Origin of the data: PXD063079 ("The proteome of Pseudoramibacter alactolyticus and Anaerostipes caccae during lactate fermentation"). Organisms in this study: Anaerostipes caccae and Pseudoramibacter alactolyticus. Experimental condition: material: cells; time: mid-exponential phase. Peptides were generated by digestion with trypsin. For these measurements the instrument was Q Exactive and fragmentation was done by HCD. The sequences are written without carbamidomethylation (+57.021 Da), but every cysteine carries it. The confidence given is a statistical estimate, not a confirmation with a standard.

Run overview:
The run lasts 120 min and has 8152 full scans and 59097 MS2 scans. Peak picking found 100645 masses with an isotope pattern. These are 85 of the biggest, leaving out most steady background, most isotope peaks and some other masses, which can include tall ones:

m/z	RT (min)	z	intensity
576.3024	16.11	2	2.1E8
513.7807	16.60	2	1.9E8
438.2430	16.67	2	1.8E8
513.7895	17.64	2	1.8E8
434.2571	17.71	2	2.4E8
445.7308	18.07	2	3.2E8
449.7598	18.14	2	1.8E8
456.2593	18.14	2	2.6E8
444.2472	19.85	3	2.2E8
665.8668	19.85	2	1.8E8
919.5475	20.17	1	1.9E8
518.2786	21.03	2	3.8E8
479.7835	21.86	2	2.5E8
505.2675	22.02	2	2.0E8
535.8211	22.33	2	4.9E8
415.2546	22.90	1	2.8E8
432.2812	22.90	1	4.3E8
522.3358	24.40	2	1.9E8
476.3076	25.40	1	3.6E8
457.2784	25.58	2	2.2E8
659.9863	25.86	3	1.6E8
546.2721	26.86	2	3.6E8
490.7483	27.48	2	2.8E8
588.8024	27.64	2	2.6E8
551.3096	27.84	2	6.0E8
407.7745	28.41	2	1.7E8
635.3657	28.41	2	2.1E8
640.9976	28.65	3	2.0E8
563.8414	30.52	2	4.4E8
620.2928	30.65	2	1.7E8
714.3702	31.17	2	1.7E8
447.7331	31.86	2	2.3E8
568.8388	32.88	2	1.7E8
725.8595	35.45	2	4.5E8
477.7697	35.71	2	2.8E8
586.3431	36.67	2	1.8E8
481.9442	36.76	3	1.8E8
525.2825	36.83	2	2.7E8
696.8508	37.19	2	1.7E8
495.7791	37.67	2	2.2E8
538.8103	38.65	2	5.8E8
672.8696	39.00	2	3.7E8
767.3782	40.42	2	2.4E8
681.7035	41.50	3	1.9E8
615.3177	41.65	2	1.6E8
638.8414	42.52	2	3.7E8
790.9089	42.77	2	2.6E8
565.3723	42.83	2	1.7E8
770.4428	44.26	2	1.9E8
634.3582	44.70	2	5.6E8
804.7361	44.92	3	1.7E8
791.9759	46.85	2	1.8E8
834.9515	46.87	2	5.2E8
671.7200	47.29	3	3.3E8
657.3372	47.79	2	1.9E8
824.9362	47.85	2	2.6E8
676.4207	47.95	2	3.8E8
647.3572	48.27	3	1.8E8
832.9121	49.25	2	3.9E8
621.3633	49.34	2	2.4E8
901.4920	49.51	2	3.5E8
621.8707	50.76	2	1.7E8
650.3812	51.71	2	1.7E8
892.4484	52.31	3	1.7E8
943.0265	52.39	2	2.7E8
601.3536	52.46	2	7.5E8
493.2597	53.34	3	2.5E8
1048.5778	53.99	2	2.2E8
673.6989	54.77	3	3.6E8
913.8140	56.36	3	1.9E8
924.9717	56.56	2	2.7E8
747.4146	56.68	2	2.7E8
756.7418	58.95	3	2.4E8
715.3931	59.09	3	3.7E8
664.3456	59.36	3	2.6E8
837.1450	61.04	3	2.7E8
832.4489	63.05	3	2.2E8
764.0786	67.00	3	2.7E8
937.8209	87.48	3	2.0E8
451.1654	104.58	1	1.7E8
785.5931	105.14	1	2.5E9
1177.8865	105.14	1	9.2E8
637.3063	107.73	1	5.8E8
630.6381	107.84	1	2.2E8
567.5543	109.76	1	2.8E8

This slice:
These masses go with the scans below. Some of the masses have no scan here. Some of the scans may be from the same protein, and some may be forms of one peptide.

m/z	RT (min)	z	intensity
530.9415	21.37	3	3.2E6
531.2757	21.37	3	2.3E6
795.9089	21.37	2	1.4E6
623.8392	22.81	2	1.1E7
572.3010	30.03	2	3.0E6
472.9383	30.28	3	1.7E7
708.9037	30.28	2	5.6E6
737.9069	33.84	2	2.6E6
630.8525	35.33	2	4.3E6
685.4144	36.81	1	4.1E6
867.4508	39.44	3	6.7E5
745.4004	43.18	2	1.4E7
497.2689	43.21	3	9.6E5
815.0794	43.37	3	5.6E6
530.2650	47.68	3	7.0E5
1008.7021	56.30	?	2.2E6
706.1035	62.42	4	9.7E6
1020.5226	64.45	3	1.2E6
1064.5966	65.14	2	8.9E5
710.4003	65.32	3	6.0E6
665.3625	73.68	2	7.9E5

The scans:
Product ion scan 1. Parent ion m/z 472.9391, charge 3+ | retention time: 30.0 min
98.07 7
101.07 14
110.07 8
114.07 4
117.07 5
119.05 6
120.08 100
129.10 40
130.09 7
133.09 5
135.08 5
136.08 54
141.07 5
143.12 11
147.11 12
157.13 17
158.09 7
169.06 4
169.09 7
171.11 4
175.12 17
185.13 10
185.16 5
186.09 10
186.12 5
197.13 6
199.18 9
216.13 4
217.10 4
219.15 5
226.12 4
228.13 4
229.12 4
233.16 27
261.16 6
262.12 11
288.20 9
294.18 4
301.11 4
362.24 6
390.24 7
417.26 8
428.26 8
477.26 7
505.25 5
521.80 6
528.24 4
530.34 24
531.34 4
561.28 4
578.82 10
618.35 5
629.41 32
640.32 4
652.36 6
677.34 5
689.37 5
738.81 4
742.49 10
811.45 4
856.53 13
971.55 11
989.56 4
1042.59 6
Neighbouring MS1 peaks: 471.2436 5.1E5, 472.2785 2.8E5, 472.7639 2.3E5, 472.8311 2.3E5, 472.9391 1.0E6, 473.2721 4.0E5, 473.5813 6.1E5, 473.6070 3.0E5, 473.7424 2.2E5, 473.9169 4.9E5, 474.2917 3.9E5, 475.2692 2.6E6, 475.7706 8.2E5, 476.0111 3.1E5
Sequence: IFNADNIVLNKR - 0.99
Fragment assignments: y1 = 175.12, y3 = 417.26, y4 = 530.34, y5 = 629.41, y6 = 742.49, y7 = 856.53, y8 = 971.55, y9 = 1042.59, y9(2+) = 521.80, y10(2+) = 578.82, y11(2+) = 652.36, b2 = 261.16, y1-NH3 = 158.09, a2 = 233.16, NA internal = 186.09, NI internal = 228.13, NAD internal = 301.11, immonium F = 120.08

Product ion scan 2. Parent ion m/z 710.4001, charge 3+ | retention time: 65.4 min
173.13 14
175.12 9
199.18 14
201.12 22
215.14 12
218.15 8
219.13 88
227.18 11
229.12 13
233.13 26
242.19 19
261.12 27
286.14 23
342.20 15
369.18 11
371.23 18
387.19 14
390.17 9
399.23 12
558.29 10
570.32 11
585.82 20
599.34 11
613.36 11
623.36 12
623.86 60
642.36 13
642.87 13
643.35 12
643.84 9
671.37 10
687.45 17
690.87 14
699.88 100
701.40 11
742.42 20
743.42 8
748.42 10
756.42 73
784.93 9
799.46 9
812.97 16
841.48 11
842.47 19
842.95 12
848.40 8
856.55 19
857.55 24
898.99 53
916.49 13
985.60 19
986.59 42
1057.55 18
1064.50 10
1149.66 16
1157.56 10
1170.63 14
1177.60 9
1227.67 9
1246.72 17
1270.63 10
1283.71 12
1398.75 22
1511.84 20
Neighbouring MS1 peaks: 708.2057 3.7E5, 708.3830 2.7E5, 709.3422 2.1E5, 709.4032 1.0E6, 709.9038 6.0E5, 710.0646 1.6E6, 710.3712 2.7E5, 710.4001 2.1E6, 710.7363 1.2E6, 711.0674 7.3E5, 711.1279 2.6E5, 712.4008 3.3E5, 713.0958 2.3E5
Sequence: LKEAQTKEEILDIIGDLTV isolated at M+1 - 0.99
Fragment assignments: y2 = 219.13, b2 = 242.19, b3 = 371.23, b5 = 570.32, b6 = 671.37, b7 = 799.46, b9 = 1057.55, b10 = 1170.63, b10(2+) = 585.82, b11 = 1283.71, b11(2+) = 642.36, b12 = 1398.75, b12(2+) = 699.88, b13 = 1511.84, b13(2+) = 756.42, b14(2+) = 812.97, b15(2+) = 841.48, b16(2+) = 898.99, y2-H2O = 201.12, y6-H2O = 599.34, b12-H2O(2+) = 690.87, IL-CO internal = 199.18, LT internal = 215.14, IL internal = 227.18, LD internal = 229.12, IGD internal = 286.14, ILD internal = 342.20, KEE-H2O internal = 369.18, KEE internal = 387.19, DIIG internal = 399.23

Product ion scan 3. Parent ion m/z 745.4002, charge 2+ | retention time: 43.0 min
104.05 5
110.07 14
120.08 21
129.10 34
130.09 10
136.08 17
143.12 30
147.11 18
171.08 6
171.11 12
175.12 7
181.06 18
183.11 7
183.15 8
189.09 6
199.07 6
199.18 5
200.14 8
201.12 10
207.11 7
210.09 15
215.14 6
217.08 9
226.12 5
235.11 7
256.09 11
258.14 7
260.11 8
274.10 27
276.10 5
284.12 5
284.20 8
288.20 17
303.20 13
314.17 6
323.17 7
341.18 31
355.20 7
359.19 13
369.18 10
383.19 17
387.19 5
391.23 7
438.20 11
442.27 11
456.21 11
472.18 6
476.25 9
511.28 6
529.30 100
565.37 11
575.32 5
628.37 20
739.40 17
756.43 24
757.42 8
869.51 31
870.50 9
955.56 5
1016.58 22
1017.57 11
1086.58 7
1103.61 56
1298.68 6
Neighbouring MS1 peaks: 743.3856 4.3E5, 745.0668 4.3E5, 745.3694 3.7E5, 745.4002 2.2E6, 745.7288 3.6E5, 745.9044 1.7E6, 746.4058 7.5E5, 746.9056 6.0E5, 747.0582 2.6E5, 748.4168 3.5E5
Sequence: ESGISFIQVPEGVK - 0.99
Fragment assignments: y1 = 147.11, y3 = 303.20, y5 = 529.30, y6 = 628.37, y7 = 756.43, y8 = 869.51, y9 = 1016.58, y10 = 1103.61, b2 = 217.08, b3 = 274.10, b4 = 387.19, y1-H2O = 129.10, y1-NH3 = 130.09, y7-NH3 = 739.40, y10-NH3 = 1086.58, b2-H2O = 199.07, b3-H2O = 256.09, b4-H2O = 369.18, b5-H2O = 456.21, a2 = 189.09, a4 = 359.19, GI-CO internal = 143.12, GI internal = 171.11, IS-H2O internal = 183.11, IS internal = 201.12, SF-CO internal = 207.11, SF internal = 235.11, SGI internal = 258.14, PEG internal = 284.12, VPEG internal = 383.19, SFIQ internal = 476.25, immonium F = 120.08

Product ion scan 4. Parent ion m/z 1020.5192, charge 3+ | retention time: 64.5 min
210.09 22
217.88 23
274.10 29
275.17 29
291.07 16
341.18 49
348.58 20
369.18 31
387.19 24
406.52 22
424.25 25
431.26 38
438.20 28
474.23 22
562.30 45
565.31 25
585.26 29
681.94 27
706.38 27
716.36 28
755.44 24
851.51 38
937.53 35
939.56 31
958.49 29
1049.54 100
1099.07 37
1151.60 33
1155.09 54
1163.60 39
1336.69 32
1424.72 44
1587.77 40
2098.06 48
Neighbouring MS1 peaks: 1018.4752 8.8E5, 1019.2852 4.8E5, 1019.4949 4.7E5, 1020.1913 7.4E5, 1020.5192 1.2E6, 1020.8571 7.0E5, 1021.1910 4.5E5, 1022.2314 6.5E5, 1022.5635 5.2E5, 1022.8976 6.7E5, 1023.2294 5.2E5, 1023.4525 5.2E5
Sequence: ESGISFIQVPEGVKYGDDTVYIVMGVAGK isolated at M+1 - 0.70; alternatively ESGISFIQ(deam)VPEGVKYGDDTVYIVMGVAGK - 0.20
Deamidation and a 13C precursor both add about 1 Da.
Fragment assignments, assuming the first: y3 = 275.17, y5 = 431.26, y6 = 562.30, y9 = 937.53, y14 = 1424.72, y15 = 1587.77, y20 = 2098.06, y20(2+) = 1049.54, y21(2+) = 1099.07, y25(2+) = 1336.69, b3 = 274.10, b4 = 387.19, b5 = 474.23, b4-H2O = 369.18, b7-H2O = 716.36

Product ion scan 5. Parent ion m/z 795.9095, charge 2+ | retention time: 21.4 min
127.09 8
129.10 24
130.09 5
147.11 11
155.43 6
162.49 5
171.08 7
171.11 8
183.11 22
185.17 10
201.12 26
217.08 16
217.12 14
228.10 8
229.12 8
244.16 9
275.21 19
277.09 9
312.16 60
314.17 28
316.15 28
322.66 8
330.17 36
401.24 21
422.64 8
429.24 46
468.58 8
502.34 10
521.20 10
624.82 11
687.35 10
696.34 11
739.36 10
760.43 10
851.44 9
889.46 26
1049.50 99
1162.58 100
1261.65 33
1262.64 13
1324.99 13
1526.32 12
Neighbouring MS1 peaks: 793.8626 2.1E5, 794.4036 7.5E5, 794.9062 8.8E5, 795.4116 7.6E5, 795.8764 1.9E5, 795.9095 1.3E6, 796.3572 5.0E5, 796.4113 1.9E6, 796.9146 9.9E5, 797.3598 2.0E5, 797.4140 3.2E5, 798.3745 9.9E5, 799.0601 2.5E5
Sequence: LSEVICEEENIKK - 0.99
Fragment assignments: y1 = 147.11, y2 = 275.21, y4 = 502.34, y6 = 760.43, y7 = 889.46, y8 = 1049.50, y9 = 1162.58, y10 = 1261.65, b2 = 201.12, b3 = 330.17, b4 = 429.24, y1-H2O = 129.10, y1-NH3 = 130.09, b2-H2O = 183.11, b3-H2O = 312.16, a4 = 401.24, SE internal = 217.08, EV internal = 229.12, SEV internal = 316.15

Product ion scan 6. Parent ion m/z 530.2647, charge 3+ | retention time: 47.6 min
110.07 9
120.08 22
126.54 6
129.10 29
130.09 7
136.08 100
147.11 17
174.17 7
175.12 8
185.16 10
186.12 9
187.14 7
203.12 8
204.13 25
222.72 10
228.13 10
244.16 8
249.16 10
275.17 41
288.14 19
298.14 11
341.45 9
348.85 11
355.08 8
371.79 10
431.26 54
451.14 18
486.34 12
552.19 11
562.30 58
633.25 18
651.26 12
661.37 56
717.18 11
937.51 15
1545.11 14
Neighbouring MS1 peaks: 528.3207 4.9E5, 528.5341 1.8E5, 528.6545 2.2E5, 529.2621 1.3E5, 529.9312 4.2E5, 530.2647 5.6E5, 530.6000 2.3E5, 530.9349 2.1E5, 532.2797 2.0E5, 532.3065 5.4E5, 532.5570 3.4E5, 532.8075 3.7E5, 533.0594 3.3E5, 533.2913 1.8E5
Sequence: YGDDTVYIVMGVAGK isolated at M+1 - 0.99
Fragment assignments: y1 = 147.11, y2 = 204.13, y3 = 275.17, y5 = 431.26, y6 = 562.30, y7 = 661.37, y9 = 937.51, b4 = 451.14, b5 = 552.19, b6 = 651.26, y1-H2O = 129.10, y1-NH3 = 130.09, y2-H2O = 186.12, b6-H2O = 633.25, GVA internal = 228.13, VMG internal = 288.14, immonium Y = 136.08

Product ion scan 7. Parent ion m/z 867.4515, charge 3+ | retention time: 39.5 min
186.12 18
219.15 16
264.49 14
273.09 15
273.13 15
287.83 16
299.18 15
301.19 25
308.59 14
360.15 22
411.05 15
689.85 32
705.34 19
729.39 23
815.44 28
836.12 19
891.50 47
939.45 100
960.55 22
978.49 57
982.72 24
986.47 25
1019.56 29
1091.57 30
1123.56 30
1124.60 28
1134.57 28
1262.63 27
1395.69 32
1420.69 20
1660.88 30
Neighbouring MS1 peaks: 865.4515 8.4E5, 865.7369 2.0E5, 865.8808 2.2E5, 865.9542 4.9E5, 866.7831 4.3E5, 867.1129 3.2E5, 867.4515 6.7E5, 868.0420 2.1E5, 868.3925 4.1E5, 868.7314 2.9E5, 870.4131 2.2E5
Sequence: REEVISTYIGNNVAIPHGIDGSEK isolated at M+2 - 0.90
Fragment assignments: y7 = 705.34, y9 = 939.45, y11 = 1123.56, b8 = 978.49, b9 = 1091.57, b11 = 1262.63

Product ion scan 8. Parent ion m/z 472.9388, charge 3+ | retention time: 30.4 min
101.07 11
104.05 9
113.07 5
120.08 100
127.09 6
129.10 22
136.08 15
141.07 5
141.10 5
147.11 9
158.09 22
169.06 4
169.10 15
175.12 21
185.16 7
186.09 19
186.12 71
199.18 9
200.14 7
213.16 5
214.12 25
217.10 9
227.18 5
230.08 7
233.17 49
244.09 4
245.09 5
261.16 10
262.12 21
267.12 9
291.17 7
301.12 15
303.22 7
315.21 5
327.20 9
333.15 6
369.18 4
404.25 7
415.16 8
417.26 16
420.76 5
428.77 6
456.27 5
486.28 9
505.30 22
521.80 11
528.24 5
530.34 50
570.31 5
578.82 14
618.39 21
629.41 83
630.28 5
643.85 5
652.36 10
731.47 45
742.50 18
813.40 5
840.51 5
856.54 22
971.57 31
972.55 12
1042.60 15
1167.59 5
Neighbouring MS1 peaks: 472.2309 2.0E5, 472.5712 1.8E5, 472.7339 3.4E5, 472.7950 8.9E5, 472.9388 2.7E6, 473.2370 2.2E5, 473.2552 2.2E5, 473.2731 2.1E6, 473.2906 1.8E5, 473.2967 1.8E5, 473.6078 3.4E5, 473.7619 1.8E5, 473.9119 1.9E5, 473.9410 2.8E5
The same precursor as scan 1 and at about the same time. The peaks in common include scan 1's y5, y6, y7, y8, y9, y9(2+), y10(2+) and y11(2+).
Sequence: IFNADNIVLNKR - 0.99
Fragment assignments: y1 = 175.12, y2 = 303.22, y3 = 417.26, y4 = 530.34, y5 = 629.41, y5(2+) = 315.21, y6 = 742.50, y7 = 856.54, y7(2+) = 428.77, y8 = 971.57, y8(2+) = 486.28, y9 = 1042.60, y9(2+) = 521.80, y10(2+) = 578.82, y11(2+) = 652.36, b2 = 261.16, y1-NH3 = 158.09, y10-NH3(2+) = 570.31, y11-NH3(2+) = 643.85, a2 = 233.17, IV-CO internal = 185.16, NA internal = 186.09, IV internal = 213.16, DN internal = 230.08, FN internal = 262.12, NAD internal = 301.12, NIV internal = 327.20, FNA internal = 333.15, NADN internal = 415.16, immonium F = 120.08

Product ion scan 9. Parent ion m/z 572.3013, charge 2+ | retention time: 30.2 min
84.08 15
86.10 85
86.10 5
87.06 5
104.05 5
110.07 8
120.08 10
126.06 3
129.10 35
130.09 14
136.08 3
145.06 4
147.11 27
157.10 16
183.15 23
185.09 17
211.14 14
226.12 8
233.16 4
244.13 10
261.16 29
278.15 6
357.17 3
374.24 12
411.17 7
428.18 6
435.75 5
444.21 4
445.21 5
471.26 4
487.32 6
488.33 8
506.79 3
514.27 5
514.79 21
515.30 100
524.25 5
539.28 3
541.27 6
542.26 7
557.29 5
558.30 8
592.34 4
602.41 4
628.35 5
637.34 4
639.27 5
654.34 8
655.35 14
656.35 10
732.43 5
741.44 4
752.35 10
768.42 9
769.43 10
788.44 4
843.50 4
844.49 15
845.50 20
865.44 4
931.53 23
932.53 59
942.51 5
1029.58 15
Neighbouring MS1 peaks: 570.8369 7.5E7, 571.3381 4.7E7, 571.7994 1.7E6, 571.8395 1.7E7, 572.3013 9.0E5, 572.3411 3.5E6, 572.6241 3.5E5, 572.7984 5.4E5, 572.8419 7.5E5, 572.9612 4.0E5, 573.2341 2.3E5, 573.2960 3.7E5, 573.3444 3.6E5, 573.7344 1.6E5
Sequence: DGTHLDILMK isolated at M+1 - 0.85
Fragment assignments: y1 = 147.11, y2 = 278.15, y6 = 732.43, b4 = 411.17, b5 = 524.25, b6 = 639.27, b7 = 752.35, b8 = 865.44, y1-H2O = 129.10, y1-NH3 = 130.09, a2 = 145.06, immonium K-NH3 = 84.08, immonium L/I = 86.10, immonium M = 104.05, immonium H = 110.07

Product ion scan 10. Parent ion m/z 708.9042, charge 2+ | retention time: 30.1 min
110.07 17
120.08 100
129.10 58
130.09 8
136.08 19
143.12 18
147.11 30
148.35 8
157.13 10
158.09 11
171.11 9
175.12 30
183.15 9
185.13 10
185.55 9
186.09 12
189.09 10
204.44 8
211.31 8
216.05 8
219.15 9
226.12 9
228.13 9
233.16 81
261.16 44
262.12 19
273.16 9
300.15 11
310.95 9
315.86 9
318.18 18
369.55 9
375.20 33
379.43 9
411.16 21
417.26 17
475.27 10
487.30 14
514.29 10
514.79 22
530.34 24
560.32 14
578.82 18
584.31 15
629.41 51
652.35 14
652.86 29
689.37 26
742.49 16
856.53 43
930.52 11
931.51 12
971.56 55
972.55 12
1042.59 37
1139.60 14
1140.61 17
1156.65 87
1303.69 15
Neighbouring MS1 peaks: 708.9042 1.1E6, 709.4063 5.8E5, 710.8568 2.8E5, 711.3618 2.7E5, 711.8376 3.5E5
Same neutral mass as scan 8, at another charge and at about the same time. The peaks in common include that scan's y4, y5, y6, y7, y8, y9, y10(2+) and y11(2+).
Sequence: IFNADNIVLNKR - 0.99
Fragment assignments: y1 = 175.12, y3 = 417.26, y4 = 530.34, y5 = 629.41, y6 = 742.49, y7 = 856.53, y8 = 971.56, y9 = 1042.59, y10 = 1156.65, y10(2+) = 578.82, y11 = 1303.69, y11(2+) = 652.35, b2 = 261.16, b3 = 375.20, y1-NH3 = 158.09, y10-NH3 = 1139.60, a2 = 233.16, NA internal = 186.09, NI internal = 228.13, FN internal = 262.12, immonium F = 120.08, y10-NH3 iso1 = 1140.61

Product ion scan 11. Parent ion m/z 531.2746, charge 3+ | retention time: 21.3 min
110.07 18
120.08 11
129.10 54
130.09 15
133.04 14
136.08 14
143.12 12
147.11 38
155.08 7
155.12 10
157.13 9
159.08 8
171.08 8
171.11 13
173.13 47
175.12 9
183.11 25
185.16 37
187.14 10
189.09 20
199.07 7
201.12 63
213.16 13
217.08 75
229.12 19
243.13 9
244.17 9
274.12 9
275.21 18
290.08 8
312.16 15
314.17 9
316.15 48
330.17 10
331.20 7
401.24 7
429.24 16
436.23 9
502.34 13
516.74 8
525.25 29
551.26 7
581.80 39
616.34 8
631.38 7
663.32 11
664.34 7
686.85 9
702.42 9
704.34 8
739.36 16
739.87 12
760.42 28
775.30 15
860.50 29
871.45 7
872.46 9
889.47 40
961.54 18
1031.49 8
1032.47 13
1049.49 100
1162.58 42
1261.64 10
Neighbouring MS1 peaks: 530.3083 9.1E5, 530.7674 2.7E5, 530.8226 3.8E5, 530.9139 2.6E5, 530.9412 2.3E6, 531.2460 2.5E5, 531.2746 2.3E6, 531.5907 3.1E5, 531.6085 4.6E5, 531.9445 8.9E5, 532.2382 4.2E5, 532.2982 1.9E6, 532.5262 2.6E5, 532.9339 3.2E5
Sequence: LSEVICEEENIKK isolated at M+1 - 0.99
Fragment assignments: y1 = 147.11, y2 = 275.21, y4 = 502.34, y5 = 631.38, y6 = 760.42, y7 = 889.47, y8 = 1049.49, y8(2+) = 525.25, y9 = 1162.58, y9(2+) = 581.80, y10 = 1261.64, y12(2+) = 739.36, b2 = 201.12, b3 = 330.17, b4 = 429.24, y1-H2O = 129.10, y1-NH3 = 130.09, y7-H2O = 871.45, y7-H2O(2+) = 436.23, y8-H2O = 1031.49, y8-NH3 = 1032.47, y8-NH3(2+) = 516.74, y11-H2O(2+) = 686.85, b2-H2O = 183.11, b3-H2O = 312.16, a2 = 173.13, VI-CO internal = 185.16, SE-CO internal = 189.09, SE-H2O internal = 199.07, VI internal = 213.16, SE internal = 217.08, EV internal = 229.12, IC internal = 274.12, CE internal = 290.08, SEV internal = 316.15, immonium C(cam) = 133.04, y7-H2O iso1 = 872.46

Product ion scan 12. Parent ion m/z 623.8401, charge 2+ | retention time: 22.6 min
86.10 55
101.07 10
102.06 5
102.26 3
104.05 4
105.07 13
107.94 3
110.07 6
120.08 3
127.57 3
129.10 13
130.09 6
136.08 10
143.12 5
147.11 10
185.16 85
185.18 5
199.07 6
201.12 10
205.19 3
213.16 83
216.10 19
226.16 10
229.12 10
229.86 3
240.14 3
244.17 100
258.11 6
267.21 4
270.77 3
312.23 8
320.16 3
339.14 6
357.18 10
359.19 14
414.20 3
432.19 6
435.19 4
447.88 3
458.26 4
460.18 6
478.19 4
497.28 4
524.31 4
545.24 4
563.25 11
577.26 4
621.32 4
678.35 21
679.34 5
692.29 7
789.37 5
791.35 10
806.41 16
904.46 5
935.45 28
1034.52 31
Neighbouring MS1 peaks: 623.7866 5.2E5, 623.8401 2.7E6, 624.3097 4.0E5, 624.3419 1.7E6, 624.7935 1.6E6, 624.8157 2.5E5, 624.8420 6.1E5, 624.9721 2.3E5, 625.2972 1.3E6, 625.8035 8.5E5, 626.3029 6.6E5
Sequence: VLVEQGYVDPK - 0.99
Fragment assignments: y1 = 147.11, y2 = 244.17, y3 = 359.19, y4 = 458.26, y5 = 621.32, y6 = 678.35, y7 = 806.41, y8 = 935.45, y9 = 1034.52, b2 = 213.16, b3 = 312.23, y1-H2O = 129.10, y1-NH3 = 130.09, y2-H2O = 226.16, y7-NH3 = 789.37, a2 = 185.16, VE-CO internal = 201.12, VE internal = 229.12, EQ internal = 258.11, GYV internal = 320.16, VEQ internal = 357.18, VEQG internal = 414.20, GYVD internal = 435.19, EQGY internal = 478.19, immonium L/I = 86.10, immonium Q = 101.07, immonium E = 102.06, immonium Y = 136.08

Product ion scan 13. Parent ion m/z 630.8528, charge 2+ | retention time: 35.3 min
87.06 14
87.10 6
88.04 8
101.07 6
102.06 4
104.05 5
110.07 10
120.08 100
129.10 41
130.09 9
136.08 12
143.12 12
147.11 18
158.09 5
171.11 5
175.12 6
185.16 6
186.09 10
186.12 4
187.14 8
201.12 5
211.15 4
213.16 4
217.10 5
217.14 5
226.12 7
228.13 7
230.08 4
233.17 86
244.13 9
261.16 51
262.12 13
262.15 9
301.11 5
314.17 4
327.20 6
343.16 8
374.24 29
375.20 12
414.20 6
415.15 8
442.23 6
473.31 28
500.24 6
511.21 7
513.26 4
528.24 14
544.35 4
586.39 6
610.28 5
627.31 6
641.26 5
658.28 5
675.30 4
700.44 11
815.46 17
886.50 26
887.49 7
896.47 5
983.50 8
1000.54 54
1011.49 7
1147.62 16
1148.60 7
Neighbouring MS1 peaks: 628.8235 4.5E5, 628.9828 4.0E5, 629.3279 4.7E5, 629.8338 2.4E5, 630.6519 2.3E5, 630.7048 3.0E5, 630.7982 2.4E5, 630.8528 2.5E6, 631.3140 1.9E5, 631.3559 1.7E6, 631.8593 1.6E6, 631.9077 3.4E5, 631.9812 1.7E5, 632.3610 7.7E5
Against scan 10, this peptide measures about 156.10 Da lighter. Recurring here: scan 10's b2 and b3. Shifted by that mass: scan 10's y4 to 374.24 (y3 here), y5 to 473.31 (y4 here), y6 to 586.39 (y5 here), y7 to 700.44 (y6 here), y8 to 815.46 (y7 here).
Sequence: IFNADNIVLNK - 0.99
Fragment assignments: y1 = 147.11, y3 = 374.24, y4 = 473.31, y5 = 586.39, y6 = 700.44, y7 = 815.46, y8 = 886.50, y10 = 1147.62, b2 = 261.16, b3 = 375.20, b6 = 675.30, b9 = 1000.54, y1-H2O = 129.10, y1-NH3 = 130.09, y2-NH3 = 244.13, b6-NH3 = 658.28, b9-NH3 = 983.50, a2 = 233.17, NA-CO internal = 158.09, IV-CO internal = 185.16, NA internal = 186.09, IV internal = 213.16, NI internal = 228.13, DN internal = 230.08, FN internal = 262.12, NAD internal = 301.11, NIV internal = 327.20, DNI internal = 343.16, ADNI internal = 414.20, NADN internal = 415.15, DNIV internal = 442.23, immonium N = 87.06, immonium D = 88.04, immonium F = 120.08

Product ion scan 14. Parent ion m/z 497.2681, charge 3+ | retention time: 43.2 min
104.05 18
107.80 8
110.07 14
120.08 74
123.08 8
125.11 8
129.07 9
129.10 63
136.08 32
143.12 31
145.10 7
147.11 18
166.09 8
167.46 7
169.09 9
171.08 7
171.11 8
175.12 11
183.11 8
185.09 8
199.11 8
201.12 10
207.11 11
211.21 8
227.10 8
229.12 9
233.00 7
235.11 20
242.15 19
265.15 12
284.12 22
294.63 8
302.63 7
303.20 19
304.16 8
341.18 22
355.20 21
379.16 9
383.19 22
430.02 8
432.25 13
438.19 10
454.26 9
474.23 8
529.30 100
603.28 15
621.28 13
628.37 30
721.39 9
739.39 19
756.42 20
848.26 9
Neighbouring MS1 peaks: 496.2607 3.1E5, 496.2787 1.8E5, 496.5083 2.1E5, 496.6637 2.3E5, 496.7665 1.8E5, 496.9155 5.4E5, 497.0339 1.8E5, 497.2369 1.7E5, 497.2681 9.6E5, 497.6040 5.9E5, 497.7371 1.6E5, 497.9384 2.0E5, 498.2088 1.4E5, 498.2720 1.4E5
Same neutral mass as scan 3, at another charge and at about the same time. Shared peaks include scan 3's y1, y3, y5, y6 and y7.
Sequence: ESGISFIQVPEGVK - 0.99
Fragment assignments: y1 = 147.11, y3 = 303.20, y4 = 432.25, y5 = 529.30, y5(2+) = 265.15, y6 = 628.37, y7 = 756.42, y1-H2O = 129.10, y7-NH3 = 739.39, b6-H2O = 603.28, PEG internal = 284.12, VPEG internal = 383.19, immonium F = 120.08

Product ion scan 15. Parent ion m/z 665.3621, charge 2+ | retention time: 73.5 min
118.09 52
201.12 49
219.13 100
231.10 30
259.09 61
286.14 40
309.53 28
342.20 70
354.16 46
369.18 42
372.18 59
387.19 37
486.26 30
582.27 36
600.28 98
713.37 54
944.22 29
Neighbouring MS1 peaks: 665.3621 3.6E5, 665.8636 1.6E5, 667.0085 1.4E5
Sequence: EEILDIIGDLTV - 0.99
Fragment assignments: y1 = 118.09, y2 = 219.13, b2 = 259.09, b3 = 372.18, b5 = 600.28, b6 = 713.37, y2-H2O = 201.12, y5-H2O = 486.26, b3-H2O = 354.16, b5-H2O = 582.27, a2 = 231.10, IGD internal = 286.14, ILD internal = 342.20, GDLT internal = 387.19

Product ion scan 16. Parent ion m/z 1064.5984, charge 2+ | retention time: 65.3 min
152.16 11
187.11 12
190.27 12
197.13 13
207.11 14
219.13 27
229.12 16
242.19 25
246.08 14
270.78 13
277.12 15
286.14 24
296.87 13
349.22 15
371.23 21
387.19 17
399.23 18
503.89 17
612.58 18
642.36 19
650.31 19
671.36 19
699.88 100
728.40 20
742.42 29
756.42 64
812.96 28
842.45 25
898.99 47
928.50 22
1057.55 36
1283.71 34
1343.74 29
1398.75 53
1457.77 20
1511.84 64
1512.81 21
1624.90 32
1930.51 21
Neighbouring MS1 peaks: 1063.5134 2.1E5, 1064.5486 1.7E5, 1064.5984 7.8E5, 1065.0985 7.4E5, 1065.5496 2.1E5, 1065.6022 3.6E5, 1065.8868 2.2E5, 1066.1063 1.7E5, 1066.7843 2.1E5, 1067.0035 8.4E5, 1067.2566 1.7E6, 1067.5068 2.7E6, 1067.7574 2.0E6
Against scan 15, the neutral mass is about 798.47 Da heavier. Shared peaks include that scan's y2. Moved by the same mass: scan 15's b2 to 1057.55 (b9 here), b5 to 1398.75 (b12 here), b6 to 1511.84 (b13 here).
Sequence: LKEAQTKEEILDIIGDLTV - 0.99
Fragment assignments: y2 = 219.13, b2 = 242.19, b3 = 371.23, b6 = 671.36, b8 = 928.50, b9 = 1057.55, b11 = 1283.71, b11(2+) = 642.36, b12 = 1398.75, b12(2+) = 699.88, b13 = 1511.84, b13(2+) = 756.42, b14 = 1624.90, b14(2+) = 812.96, b16(2+) = 898.99, LD internal = 229.12, IGD internal = 286.14, KEE internal = 387.19, DIIG internal = 399.23

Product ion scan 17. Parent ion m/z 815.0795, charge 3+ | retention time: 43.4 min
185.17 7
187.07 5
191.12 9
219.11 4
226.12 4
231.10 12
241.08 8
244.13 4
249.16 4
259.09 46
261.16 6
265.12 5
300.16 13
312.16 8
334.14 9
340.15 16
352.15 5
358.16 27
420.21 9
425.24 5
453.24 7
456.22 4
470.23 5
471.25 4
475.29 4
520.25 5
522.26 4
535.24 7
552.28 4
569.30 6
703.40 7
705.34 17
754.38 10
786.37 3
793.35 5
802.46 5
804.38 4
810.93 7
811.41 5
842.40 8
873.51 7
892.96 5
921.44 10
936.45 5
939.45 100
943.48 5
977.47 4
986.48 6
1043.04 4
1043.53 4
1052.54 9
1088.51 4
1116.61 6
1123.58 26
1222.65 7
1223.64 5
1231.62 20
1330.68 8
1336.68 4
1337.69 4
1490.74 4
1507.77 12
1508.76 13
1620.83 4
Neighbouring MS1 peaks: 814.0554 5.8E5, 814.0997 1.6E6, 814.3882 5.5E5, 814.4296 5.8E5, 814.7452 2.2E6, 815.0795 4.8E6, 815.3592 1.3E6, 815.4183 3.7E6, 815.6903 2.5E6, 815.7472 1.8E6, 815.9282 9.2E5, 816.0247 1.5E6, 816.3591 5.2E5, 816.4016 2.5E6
Sequence: EEVISTYIGNNVAIPHGIDGSEK isolated at M+1 - 0.99
Fragment assignments: y4 = 420.21, y5 = 535.24, y7 = 705.34, y8 = 842.40, y9 = 939.45, y9(2+) = 470.23, y10 = 1052.54, y11 = 1123.58, y12 = 1222.65, y13 = 1336.68, y15 = 1507.77, y15(2+) = 754.38, y16 = 1620.83, y16(2+) = 810.93, y19(2+) = 986.48, y20(2+) = 1043.04, b2 = 259.09, b3 = 358.16, b4 = 471.25, y9-H2O = 921.44, y15-NH3 = 1490.74, y19-H2O(2+) = 977.47, b2-H2O = 241.08, b3-H2O = 340.15, b4-H2O = 453.24, b7-H2O = 804.38, b10-H2O = 1088.51, a2 = 231.10, TY internal = 265.12, STY-H2O internal = 334.14, STY internal = 352.15, PHGID internal = 520.25, y13 iso1 = 1337.69, y15 iso1 = 1508.76

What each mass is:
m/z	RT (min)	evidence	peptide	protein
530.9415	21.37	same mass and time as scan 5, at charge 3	LSEVICEEENIKK	Mannitol-specific phosphotransferase enzyme IIA component (B0MGK6)
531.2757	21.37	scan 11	LSEVICEEENIKK isolated at M+1	Mannitol-specific phosphotransferase enzyme IIA component (B0MGK6)
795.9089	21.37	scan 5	LSEVICEEENIKK	Mannitol-specific phosphotransferase enzyme IIA component (B0MGK6)
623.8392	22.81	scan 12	VLVEQGYVDPK	Mannitol-specific phosphotransferase enzyme IIA component (B0MGK6)
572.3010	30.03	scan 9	DGTHLDILMK isolated at M+1	Mannitol-specific phosphotransferase enzyme IIA component (B0MGK6)
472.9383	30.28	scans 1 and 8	IFNADNIVLNKR	Mannitol-specific phosphotransferase enzyme IIA component (B0MGK6)
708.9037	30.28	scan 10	IFNADNIVLNKR	Mannitol-specific phosphotransferase enzyme IIA component (B0MGK6)
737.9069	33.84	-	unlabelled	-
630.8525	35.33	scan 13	IFNADNIVLNK	Mannitol-specific phosphotransferase enzyme IIA component (B0MGK6)
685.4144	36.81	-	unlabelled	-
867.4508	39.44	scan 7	REEVISTYIGNNVAIPHGIDGSEK isolated at M+2	Mannitol-specific phosphotransferase enzyme IIA component (B0MGK6)
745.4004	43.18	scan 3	ESGISFIQVPEGVK	Mannitol-specific phosphotransferase enzyme IIA component (B0MGK6)
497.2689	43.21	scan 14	ESGISFIQVPEGVK	Mannitol-specific phosphotransferase enzyme IIA component (B0MGK6)
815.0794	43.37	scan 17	EEVISTYIGNNVAIPHGIDGSEK isolated at M+1	Mannitol-specific phosphotransferase enzyme IIA component (B0MGK6)
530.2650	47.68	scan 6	YGDDTVYIVMGVAGK isolated at M+1	Mannitol-specific phosphotransferase enzyme IIA component (B0MGK6)
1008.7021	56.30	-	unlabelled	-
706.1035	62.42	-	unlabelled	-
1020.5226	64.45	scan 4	ESGISFIQVPEGVKYGDDTVYIVMGVAGK isolated at M+1 (uncertain)	Mannitol-specific phosphotransferase enzyme IIA component (B0MGK6)
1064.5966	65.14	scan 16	LKEAQTKEEILDIIGDLTV	Mannitol-specific phosphotransferase enzyme IIA component (B0MGK6)
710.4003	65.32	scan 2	LKEAQTKEEILDIIGDLTV isolated at M+1	Mannitol-specific phosphotransferase enzyme IIA component (B0MGK6)
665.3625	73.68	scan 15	EEILDIIGDLTV	Mannitol-specific phosphotransferase enzyme IIA component (B0MGK6)

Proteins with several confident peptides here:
- Scans 1, 2, 3, 4, 5, 6, 7, 8, 9, 10, 11, 12, 13, 14, 15, 16 and 17: 12 peptides of Mannitol-specific phosphotransferase enzyme IIA component (ANACAC_02724, B0MGK6, Anaerostipes caccae). These scans cover residues 4-15, 29-39, 47-70 and 74-144 of its 144 residues.